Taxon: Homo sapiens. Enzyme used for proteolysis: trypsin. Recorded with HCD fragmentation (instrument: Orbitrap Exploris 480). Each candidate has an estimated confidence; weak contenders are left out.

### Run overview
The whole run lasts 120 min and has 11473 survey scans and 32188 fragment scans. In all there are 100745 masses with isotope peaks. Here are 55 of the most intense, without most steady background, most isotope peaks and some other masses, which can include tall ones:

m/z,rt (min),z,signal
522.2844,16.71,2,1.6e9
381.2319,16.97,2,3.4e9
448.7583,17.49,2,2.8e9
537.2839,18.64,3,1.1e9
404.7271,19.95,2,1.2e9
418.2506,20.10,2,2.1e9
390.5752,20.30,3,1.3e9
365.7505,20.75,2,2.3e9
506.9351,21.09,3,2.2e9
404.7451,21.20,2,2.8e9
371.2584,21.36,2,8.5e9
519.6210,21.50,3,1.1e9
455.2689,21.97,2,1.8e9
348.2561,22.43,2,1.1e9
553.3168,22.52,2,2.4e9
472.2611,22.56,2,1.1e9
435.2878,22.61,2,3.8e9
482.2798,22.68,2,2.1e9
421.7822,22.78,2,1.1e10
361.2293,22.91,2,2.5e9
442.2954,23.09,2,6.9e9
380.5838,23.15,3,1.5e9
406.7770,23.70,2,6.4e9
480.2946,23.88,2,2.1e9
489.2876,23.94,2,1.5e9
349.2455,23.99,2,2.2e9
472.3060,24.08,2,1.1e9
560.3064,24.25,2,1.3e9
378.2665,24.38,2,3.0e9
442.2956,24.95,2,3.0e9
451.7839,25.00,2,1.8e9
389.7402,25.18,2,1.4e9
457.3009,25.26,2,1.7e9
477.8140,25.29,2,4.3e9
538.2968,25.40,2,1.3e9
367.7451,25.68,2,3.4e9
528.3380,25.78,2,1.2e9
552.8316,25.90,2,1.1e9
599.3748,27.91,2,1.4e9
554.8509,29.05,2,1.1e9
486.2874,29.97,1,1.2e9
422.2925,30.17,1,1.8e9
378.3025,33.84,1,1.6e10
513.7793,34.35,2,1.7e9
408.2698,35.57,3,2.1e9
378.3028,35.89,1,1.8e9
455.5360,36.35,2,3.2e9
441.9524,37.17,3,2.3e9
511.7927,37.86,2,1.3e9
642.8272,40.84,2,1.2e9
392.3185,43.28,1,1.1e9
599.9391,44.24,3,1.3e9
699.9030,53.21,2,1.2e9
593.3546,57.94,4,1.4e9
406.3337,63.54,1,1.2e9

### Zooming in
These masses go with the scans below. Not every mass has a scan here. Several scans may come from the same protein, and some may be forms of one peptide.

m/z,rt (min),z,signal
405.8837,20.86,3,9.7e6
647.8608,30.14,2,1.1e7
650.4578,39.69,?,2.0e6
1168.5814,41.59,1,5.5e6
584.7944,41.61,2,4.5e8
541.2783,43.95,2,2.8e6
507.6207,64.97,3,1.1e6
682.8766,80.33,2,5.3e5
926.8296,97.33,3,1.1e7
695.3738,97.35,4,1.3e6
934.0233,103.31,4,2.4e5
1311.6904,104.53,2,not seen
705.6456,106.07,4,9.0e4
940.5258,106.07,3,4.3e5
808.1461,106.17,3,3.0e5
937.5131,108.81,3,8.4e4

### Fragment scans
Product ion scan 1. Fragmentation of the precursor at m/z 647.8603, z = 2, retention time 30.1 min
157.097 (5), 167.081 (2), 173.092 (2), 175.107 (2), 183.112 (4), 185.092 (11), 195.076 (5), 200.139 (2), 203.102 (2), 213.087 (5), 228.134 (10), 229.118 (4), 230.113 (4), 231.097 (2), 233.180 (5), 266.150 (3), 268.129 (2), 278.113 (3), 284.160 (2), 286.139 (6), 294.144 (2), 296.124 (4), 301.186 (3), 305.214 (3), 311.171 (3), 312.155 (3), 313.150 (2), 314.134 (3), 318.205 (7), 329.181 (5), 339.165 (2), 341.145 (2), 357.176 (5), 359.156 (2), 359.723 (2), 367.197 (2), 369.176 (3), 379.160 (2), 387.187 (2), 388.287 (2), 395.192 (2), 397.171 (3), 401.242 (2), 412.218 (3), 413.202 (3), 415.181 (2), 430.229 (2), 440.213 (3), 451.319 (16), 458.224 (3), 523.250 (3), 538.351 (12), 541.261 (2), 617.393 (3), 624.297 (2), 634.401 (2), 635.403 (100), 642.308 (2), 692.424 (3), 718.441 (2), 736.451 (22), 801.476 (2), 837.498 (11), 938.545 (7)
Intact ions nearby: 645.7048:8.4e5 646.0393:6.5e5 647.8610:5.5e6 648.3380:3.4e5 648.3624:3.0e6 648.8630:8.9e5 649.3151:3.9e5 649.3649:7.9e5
Peaks accounted for: 635.403 y3+; 736.451 y4+; 451.319 y1+; 538.351 y2+; 837.498 y5+; 185.092 PS internal; 228.134 b3+; 938.545 y6+; 286.139 GVE internal; 213.087 ET-H2O internal; 357.176 b4+; 329.181 a4+; 157.097 GV internal; 229.118 VE internal; 440.213 b5-H2O+; 617.393 y3-H2O+; 458.224 b5+; 305.214 tag ion; 231.097 ET internal; 268.129 GVE-H2O internal; 203.102 TT internal; 642.308 b7-H2O+; 167.081 PS-H2O internal; 541.261 b6-H2O+; 718.441 y4-H2O+; 387.187 GVET internal; 430.229 a5+; 175.107 TT-CO internal; 339.165 b4-H2O+; 200.139 a3+
Best hit: AGVETTTPSK(+304.21) (99%)
Protein: Immunoglobulin lambda constant 2 (IGLC2, P0DOY2) (or a close relative)

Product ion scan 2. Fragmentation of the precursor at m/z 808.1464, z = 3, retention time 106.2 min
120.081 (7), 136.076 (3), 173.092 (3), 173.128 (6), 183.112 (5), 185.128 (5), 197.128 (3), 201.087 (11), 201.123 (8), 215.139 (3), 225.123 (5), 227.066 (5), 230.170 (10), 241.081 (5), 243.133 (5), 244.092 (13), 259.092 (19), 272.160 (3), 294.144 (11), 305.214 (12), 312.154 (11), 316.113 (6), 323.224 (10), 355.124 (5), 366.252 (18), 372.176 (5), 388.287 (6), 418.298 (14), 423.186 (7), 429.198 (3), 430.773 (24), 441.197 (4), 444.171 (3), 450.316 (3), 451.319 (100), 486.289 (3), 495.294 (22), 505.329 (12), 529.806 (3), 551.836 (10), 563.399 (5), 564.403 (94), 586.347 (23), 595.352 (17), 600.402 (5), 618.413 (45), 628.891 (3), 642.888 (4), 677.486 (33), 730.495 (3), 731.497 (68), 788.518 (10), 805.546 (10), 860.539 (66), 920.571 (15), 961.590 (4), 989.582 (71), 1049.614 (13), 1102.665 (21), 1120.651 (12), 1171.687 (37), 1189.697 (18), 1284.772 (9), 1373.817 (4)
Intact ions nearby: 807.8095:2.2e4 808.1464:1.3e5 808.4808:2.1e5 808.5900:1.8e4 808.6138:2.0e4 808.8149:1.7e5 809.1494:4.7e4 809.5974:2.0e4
Peaks accounted for: 451.319 y1+; 564.403 y2+; 989.582 b6+; 731.497 b4+; 860.539 b5+; 618.413 b3+; 1171.687 b8-H2O+; 677.486 y3+; 1102.665 b7+; 259.092 EE internal; 1189.697 b8+; 920.571 y5+; 418.298 b1+; 1049.614 y6+; 244.092 N(+0.98)Q internal; 1120.651 y7+; 305.214 tag ion; 505.329 b2+; 201.087 AE internal; 788.518 y4-NH3+; 805.546 y4+; 1284.772 b9-H2O+; 201.123 SL internal; 316.113 AEN(+0.98) internal; 173.128 SL-CO internal; 243.133 LE internal; 225.123 LE-H2O internal; 183.112 SL-H2O internal; 372.176 LEE internal; 600.402 b3-H2O+; 241.081 EE-H2O internal; 185.128 LA internal; 1373.817 b10+; 961.590 a6+; 215.139 LE-CO internal; 429.198 LAEN(+0.98) internal; 444.171 AEN(+0.98)Q internal; 272.160 SLA internal; 173.092 AE-CO internal
Best hit: (+304.21)-LSLLEELSLAEN(+0.98)QLLK(+304.21) (98%)
Protein: Mimecan (OGN, P20774)

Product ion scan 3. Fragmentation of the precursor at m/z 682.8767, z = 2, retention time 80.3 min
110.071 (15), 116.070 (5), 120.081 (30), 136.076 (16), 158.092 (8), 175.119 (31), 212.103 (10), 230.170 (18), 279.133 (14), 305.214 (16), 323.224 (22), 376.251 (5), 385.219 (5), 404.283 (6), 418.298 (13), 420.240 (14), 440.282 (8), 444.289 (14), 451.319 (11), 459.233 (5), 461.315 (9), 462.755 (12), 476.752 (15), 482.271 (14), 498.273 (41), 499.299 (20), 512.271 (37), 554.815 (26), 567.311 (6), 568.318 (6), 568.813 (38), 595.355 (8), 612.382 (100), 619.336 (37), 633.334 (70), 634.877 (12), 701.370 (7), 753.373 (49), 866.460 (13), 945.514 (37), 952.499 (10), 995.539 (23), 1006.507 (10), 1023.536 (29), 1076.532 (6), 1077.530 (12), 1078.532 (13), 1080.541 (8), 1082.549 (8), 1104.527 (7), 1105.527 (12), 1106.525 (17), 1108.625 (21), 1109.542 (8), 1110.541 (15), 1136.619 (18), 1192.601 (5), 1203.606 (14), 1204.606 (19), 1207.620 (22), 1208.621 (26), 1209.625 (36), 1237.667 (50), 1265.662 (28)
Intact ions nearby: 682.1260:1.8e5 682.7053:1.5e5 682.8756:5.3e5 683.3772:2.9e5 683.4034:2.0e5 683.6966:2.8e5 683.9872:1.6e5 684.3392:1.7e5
Peaks accounted for: 612.382 y5+; 753.373 b4+; 945.514 y8+; 175.119 y1+; 120.081 F immonium; 499.299 y4+; 305.214 tag ion; 420.240 b1+; 482.271 y4-NH3+; 866.460 b5+; 158.092 y1-NH3+; 595.355 y5-NH3+; 567.311 b2+; 385.219 y3-NH3+
Best hit: (+304.21)-DFADIPNLR (98%)
Protein: Mimecan (OGN, P20774)

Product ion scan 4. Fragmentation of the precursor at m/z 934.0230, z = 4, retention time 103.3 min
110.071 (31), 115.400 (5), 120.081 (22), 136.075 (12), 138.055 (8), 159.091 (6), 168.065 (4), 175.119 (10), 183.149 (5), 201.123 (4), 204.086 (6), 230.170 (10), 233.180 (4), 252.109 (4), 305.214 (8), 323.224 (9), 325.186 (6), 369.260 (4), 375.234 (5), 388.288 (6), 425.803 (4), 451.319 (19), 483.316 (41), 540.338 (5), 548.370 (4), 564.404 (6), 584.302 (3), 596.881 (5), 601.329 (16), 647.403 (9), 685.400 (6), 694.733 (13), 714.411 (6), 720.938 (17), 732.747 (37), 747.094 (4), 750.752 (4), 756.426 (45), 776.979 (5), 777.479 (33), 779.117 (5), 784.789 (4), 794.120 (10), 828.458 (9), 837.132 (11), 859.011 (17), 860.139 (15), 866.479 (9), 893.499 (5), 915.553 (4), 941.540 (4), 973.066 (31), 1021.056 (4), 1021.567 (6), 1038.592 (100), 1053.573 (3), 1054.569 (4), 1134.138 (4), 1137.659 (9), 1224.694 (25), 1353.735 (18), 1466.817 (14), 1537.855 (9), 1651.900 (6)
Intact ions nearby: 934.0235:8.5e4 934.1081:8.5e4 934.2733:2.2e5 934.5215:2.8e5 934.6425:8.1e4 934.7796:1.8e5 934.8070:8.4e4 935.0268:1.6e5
Peaks accounted for: 1038.592 y9+; 756.426 b14+++; 483.316 b3++; 732.747 b13+++; 777.479 b8++; 110.071 H immonium; 973.066 b11++; 1224.694 y11+; 120.081 F immonium; 1353.735 y12+; 720.938 b7++; 859.011 b9++; 601.329 y5+; 1466.817 y13+; 694.733 b12+++; 136.075 Y immonium; 837.132 b16+++; 175.119 y1+; 794.120 b15+++; 647.403 b6++; 828.458 y7+; 1137.659 y10+; 1537.855 y14+; 305.214 tag ion; 325.186 PLN internal; 1021.567 y9-NH3+; 1651.900 y15+; 714.411 y6+; 596.881 b5++; 375.234 y3+; 540.338 b4++; 252.109 HN internal; 369.260 b1++; 915.553 b10++; 201.123 SL internal; 425.803 b2++; 1134.138 b14++; 941.540 y8+; 584.302 y5-NH3+
Best hit: (+304.21)-K(+304.21)LN(+0.98)NLTFLYLDHNALESVPLNLPESLR (95%)
Protein: Mimecan (OGN, P20774)

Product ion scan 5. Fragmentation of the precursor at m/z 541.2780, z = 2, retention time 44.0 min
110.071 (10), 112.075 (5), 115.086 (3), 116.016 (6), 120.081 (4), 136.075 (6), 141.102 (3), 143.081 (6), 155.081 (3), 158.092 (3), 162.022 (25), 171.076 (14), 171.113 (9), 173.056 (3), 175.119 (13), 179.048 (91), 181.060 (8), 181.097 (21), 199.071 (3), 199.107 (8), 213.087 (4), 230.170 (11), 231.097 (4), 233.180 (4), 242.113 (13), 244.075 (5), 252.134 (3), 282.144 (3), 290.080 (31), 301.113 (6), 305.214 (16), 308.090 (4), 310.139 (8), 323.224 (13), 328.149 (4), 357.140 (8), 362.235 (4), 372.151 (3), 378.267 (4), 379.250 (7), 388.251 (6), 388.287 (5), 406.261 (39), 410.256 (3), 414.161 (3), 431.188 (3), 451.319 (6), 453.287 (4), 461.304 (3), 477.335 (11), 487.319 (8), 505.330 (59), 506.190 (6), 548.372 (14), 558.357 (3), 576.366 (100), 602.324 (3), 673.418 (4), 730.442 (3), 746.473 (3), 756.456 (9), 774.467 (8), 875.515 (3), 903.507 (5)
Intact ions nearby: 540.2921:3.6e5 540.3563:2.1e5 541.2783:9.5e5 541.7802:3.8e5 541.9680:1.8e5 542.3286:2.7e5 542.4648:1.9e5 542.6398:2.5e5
Peaks accounted for: 576.366 b3+; 179.048 y1+; 505.330 b2+; 406.261 b1+; 290.080 y2-H2O+; 181.097 PT-H2O internal; 305.214 tag ion; 548.372 a3+; 477.335 a2+; 171.113 VA internal; 756.456 b5-H2O+; 310.139 PTE-H2O internal; 487.319 b2-H2O+; 774.467 b5+; 199.107 PT internal; 506.190 y4+; 903.507 b6+; 328.149 PTE internal; 308.090 y2+; 378.267 a1+; 213.087 TE-H2O internal; 231.097 TE internal; 673.418 b4+; 746.473 a5+; 875.515 a6+; 558.357 b3-H2O+
Best hit: (+304.21)-TVAPTEC(+57.02) (99%)
Protein: Immunoglobulin lambda constant 2 (IGLC2, P0DOY2) (or a close relative)

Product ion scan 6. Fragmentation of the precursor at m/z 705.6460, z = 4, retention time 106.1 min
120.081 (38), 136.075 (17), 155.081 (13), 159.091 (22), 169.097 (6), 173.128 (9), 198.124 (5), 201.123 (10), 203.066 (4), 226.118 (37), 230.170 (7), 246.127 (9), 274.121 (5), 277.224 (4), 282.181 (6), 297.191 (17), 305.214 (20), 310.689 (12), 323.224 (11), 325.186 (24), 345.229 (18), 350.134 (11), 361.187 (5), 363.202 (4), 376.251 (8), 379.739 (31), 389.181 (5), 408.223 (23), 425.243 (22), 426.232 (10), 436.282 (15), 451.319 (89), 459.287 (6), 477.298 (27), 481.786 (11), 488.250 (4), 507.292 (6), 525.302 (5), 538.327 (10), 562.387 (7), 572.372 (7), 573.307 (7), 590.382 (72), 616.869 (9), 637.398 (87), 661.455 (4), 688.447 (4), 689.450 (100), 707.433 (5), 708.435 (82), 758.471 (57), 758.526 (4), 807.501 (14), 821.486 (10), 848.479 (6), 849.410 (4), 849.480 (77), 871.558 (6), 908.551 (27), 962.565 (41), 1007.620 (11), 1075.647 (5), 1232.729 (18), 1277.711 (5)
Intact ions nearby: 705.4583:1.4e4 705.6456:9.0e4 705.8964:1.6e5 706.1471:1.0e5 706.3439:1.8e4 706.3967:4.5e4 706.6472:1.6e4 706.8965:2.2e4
Peaks accounted for: 689.450 b4+; 451.319 y1+; 637.398 y2+; 708.435 y3+; 849.480 b5+; 590.382 b3+; 962.565 b6+; 120.081 F immonium; 226.118 PGA internal; 477.298 b2+; 908.551 y5+; 325.186 PGAV internal; 159.091 W immonium; 305.214 tag ion; 1232.729 y9+; 136.075 Y immonium; 807.501 y4+; 155.081 PG internal; 310.689 y2-NH3++; 350.134 SDF internal; 1007.620 y6+; 821.486 a5+; 426.232 PGAVT internal; 201.123 IS internal; 616.869 y9++; 246.127 C(+57.02)L-CO internal; 173.128 IS-CO internal; 376.251 b1+; 572.372 b3-H2O+; 562.387 a3+; 459.287 b2-H2O+; 525.302 PGAVTV internal; 1075.647 b7+; 1277.711 b9+; 389.181 YPGA internal; 274.121 C(+57.02)L internal; 203.066 SD internal; 661.455 a4+
Best hit: (+304.21)-ATLVC(+57.02)LISDFYPGAVTVAWK(+304.21) (99%)
Protein: Immunoglobulin lambda constant 2 (IGLC2, P0DOY2) (or a close relative)

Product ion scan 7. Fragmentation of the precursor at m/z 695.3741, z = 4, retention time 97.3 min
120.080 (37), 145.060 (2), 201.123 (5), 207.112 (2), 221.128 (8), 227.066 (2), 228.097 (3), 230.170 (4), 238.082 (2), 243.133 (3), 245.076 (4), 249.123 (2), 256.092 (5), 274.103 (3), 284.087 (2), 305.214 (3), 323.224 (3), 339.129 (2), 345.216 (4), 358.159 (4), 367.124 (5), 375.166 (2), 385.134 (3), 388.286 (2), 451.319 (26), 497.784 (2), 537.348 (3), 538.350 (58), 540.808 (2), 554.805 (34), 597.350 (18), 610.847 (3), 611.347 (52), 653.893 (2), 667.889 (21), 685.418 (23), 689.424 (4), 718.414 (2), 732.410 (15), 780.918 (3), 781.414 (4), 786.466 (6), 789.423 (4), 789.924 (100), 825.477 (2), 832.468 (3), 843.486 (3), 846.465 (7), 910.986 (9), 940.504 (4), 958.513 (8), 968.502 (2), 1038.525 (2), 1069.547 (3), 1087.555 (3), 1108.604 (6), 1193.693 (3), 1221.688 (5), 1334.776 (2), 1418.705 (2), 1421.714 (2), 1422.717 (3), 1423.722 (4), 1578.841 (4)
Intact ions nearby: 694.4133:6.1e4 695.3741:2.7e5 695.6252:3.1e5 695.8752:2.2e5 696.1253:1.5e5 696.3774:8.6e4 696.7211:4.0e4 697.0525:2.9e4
Peaks accounted for: 789.924 b11++; 538.350 y2+; 611.347 b8++; 120.080 F immonium; 554.805 b7++; 451.319 y1+; 685.418 y3+; 667.889 b9++; 732.410 b10++; 910.986 b13++; 958.513 y6+; 221.128 FT-CO internal; 846.465 b12++; 786.466 y4+; 1108.604 b7+; 1221.688 b8+; 256.092 DGT-H2O internal; 689.424 b3+; 358.159 IED internal; 940.504 y6-H2O+; 345.216 b3++; 1578.841 b11+; 245.076 ED internal; 781.414 b11-NH3++; 1193.693 a8+; 843.486 y5+; 274.103 DGT internal; 1087.555 y7+; 780.918 b11-H2O++; 1069.547 y7-H2O+; 243.133 IE internal; 305.214 tag ion; 227.066 ED-H2O internal; 825.477 y5-H2O+; 968.502 b14++; 249.123 FT internal; 497.784 b6++; 1334.776 b9+; 1038.525 b16-H2O++
Best hit: (+304.21)-RLDFTGNLIEDIEDGTFSK(+304.21) (99%)
Protein: Mimecan (OGN, P20774)

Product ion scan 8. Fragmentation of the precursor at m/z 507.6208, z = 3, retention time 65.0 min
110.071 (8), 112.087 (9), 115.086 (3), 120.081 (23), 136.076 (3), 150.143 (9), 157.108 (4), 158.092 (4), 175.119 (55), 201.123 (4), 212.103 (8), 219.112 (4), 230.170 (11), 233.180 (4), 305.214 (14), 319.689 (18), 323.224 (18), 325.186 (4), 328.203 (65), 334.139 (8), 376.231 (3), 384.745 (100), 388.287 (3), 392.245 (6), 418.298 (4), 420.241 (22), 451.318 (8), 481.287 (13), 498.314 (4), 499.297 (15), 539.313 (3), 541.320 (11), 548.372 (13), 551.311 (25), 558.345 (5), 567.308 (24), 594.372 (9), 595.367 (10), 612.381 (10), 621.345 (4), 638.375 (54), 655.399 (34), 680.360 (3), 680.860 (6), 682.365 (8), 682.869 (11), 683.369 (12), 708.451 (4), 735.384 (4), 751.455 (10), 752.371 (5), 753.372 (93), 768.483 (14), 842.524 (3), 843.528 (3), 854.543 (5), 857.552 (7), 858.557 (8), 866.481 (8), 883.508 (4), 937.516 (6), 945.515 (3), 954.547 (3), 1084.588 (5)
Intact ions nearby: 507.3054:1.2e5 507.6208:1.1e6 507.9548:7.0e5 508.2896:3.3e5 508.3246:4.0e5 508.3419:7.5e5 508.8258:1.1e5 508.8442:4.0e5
Against scan 3, this peptide measures about 156.10 Da heavier. Shared peaks include that scan's b1+, b2+, b4+ and y1+. Moved by the same mass: that scan's y4+ to 655.399 (y5+ here), y5+ to 768.483 (y6+ here).
Peaks accounted for: 384.745 y6++; 753.372 b4+; 328.203 y5++; 175.119 y1+; 638.375 y5-NH3+; 655.399 y5+; 551.311 y9++; 567.308 b2+; 120.081 F immonium; 420.241 b1+; 319.689 y5-NH3++; 305.214 tag ion; 768.483 y6+; 481.287 PNLR internal; 541.320 y4-NH3+; 751.455 y6-NH3+; 112.087 R-NH3 immonium; 866.481 y7-NH3+; 212.103 PN internal; 334.139 FAD internal; 392.245 a1+; 937.516 y8-NH3+; 558.345 y4+; 1084.588 y9-NH3+; 883.508 y7+; 325.186 IPN internal; 219.112 FA internal; 157.108 y1-H2O+; 158.092 y1-NH3+; 376.231 y6-NH3++; 539.313 a2+; 954.547 y8+
Best hit: (+304.21)-DFADIPNLRR (99%)
Protein: Mimecan (OGN, P20774)

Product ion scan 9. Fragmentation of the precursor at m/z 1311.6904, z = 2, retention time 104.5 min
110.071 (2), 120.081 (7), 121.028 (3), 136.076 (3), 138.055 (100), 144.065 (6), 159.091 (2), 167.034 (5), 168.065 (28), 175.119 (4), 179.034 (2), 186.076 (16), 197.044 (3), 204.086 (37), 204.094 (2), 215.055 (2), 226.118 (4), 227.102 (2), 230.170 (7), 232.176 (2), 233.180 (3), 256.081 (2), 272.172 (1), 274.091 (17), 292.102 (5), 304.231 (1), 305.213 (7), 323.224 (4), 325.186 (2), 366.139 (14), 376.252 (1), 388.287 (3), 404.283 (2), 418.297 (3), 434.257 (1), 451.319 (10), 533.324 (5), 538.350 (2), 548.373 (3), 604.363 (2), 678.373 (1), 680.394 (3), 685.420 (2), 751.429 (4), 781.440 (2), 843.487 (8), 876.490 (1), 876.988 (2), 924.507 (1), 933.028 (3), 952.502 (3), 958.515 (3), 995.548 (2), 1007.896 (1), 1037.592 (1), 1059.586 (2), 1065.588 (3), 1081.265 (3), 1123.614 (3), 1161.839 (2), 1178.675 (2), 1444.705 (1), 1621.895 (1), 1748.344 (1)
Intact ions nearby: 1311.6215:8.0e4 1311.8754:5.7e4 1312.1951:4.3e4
Against scan 7, the neutral mass is about 156.10 Da lighter. The peaks in common include scan 7's y1+, y2+, y3+, y5+ and y6+. Moved by the same mass: scan 7's b3+ to 533.324 (b2+ here), b7+ to 952.502 (b6+ here), b8+ to 1065.588 (b7+ here), b9+ to 1178.675 (b8+ here).
Peaks accounted for: 451.319 y1+; 843.487 y5+; 120.081 F immonium; 305.213 tag ion; 533.324 b2+; 418.297 b1+; 1065.588 b7+; 952.502 b6+; 958.515 y6+; 680.394 b3+; 685.420 y3+; 538.350 y2+; 781.440 b4+; 1178.675 b8+; 1444.705 y10+; 924.507 a6+; 1037.592 a7+
Best hit: (+304.21)-LDFTGNLIEDIEDGTFSK(+304.21) (90%)
Protein: Mimecan (OGN, P20774)

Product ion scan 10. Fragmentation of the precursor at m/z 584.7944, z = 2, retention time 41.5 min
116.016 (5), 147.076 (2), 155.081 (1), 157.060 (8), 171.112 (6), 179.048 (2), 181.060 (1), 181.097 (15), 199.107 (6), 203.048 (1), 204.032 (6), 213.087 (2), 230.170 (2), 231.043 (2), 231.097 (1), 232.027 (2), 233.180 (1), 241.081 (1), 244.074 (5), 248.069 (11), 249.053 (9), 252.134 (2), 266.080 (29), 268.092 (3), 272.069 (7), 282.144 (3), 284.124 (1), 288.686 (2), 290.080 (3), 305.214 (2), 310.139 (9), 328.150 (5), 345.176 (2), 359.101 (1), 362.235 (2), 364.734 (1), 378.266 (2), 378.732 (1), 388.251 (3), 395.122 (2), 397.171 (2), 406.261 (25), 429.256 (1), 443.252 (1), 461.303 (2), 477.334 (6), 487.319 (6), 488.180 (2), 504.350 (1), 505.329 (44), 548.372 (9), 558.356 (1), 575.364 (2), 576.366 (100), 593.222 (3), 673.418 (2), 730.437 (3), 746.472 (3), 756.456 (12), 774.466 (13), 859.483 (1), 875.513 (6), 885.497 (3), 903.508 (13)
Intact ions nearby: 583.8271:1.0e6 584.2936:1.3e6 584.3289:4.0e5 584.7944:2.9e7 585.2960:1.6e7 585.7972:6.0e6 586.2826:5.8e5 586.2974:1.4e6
Compared with scan 5, the neutral mass is about 87.03 Da heavier. The peaks in common include scan 5's b1+, b2+, b3+, b4+, b5+ and b6+. Shifted by that mass: that scan's y1+ to 266.080 (y2+ here), y2+ to 395.122 (y3+ here), y4+ to 593.222 (y5+ here).
Peaks accounted for: 576.366 b3+; 505.329 b2+; 266.080 y2+; 406.261 b1+; 181.097 PT-H2O internal; 903.508 b6+; 774.466 b5+; 756.456 b5-H2O+; 248.069 y2-H2O+; 310.139 PTE-H2O internal; 548.372 a3+; 272.069 EC(+57.02)-H2O internal; 199.107 PT internal; 875.513 a6+; 487.319 b2-H2O+; 477.334 a2+; 171.112 VA internal; 328.150 PTE internal; 885.497 b6-H2O+; 746.472 a5+; 593.222 y5+; 290.080 EC(+57.02) internal; 378.266 a1+; 305.214 tag ion; 673.418 b4+; 488.180 PTEC(+57.02) internal; 213.087 TE-H2O internal; 395.122 y3+; 558.356 b3-H2O+; 231.097 TE internal
Best hit: (+304.21)-TVAPTEC(+57.02)S (99%)
Protein: Immunoglobulin lambda constant 2 (IGLC2, P0DOY2) (or a close relative)

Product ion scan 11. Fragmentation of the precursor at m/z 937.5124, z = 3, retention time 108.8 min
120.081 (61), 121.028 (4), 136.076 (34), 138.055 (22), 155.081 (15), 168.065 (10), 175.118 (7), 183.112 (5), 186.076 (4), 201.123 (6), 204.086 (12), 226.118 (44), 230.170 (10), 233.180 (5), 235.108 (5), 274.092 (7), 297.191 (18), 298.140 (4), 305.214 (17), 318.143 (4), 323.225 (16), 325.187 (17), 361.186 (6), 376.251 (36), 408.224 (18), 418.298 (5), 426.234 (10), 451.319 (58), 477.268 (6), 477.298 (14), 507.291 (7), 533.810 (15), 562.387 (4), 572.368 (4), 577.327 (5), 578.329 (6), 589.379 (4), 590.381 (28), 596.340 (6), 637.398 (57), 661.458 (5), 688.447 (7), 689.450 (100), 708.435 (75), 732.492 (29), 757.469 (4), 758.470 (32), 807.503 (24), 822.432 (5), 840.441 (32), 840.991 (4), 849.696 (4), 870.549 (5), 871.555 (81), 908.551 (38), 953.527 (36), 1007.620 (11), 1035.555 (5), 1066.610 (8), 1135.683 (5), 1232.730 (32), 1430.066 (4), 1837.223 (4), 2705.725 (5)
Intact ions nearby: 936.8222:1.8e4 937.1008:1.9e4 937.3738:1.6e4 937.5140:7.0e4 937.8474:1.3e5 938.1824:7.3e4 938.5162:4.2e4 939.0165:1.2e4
Against scan 6, the neutral mass is about 9.04 Da lighter. Shared peaks include scan 6's b4+, y1+, y2+, y3+, y4+, y5+, y6+ and y9+. Shifted by that mass: that scan's b5+ to 840.441, b6+ to 953.527, b7+ to 1066.610.
Peaks accounted for: 689.450 b4+; 708.435 y3+; 120.081 F immonium; 451.319 y1+; 637.398 y2+; 226.118 PGA internal; 908.551 y5+; 376.251 b1+; 953.527 b6+; 136.076 Y immonium; 1232.730 y9+; 840.441 b5+; 590.381 b3+; 807.503 y4+; 305.214 tag ion; 325.187 PGAV internal; 155.081 PG internal; 477.298 b2+; 1007.620 y6+; 426.234 PGAVT internal; 1066.610 b7+; 201.123 IS internal; 1135.683 y8+; 661.458 a4+; 822.432 b5-H2O+; 183.112 IS-H2O internal; 572.368 b3-H2O+; 318.143 YPG internal; 562.387 a3+
Best hit: (+304.21)-ATLVC(+47.98)LISDFYPGAVTVAWK(+304.21) (90%)
Protein: Immunoglobulin lambda constant 2 (IGLC2, P0DOY2) (or a close relative)

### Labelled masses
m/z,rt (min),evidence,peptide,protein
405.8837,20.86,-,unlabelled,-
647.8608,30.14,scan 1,AGVETTTPSK(+304.21),IGLC2 (or a close relative)
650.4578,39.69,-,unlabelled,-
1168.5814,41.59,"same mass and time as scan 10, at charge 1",(+304.21)-TVAPTEC(+57.02)S,IGLC2 (or a close relative)
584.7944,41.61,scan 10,(+304.21)-TVAPTEC(+57.02)S,IGLC2 (or a close relative)
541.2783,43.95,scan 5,(+304.21)-TVAPTEC(+57.02),IGLC2 (or a close relative)
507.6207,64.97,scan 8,(+304.21)-DFADIPNLRR,OGN
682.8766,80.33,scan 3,(+304.21)-DFADIPNLR,OGN
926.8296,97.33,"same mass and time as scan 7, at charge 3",(+304.21)-RLDFTGNLIEDIEDGTFSK(+304.21),OGN
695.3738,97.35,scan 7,(+304.21)-RLDFTGNLIEDIEDGTFSK(+304.21),OGN
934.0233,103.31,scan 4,(+304.21)-K(+304.21)LN(+0.98)NLTFLYLDHNALESVPLNLPESLR,OGN
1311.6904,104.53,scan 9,(+304.21)-LDFTGNLIEDIEDGTFSK(+304.21),OGN
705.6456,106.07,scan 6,(+304.21)-ATLVC(+57.02)LISDFYPGAVTVAWK(+304.21),IGLC2 (or a close relative)
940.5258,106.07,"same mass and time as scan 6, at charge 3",(+304.21)-ATLVC(+57.02)LISDFYPGAVTVAWK(+304.21),IGLC2 (or a close relative)
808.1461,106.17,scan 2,(+304.21)-LSLLEELSLAEN(+0.98)QLLK(+304.21),OGN
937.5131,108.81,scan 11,(+304.21)-ATLVC(+47.98)LISDFYPGAVTVAWK(+304.21),IGLC2 (or a close relative)

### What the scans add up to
- Scans 1, 5, 6, 10 and 11: 4 peptides of Immunoglobulin lambda constant 2 (IGLC2, P0DOY2). These scans cover residues 24-43, 51-60 and 99-106 of its 106 residues. Each could also come from a close relative.
- Scans 2, 3, 4, 7, 8 and 9: 6 peptides of Mimecan (OGN, P20774). These scans cover residues 138-181 and 211-237 of its 298 residues.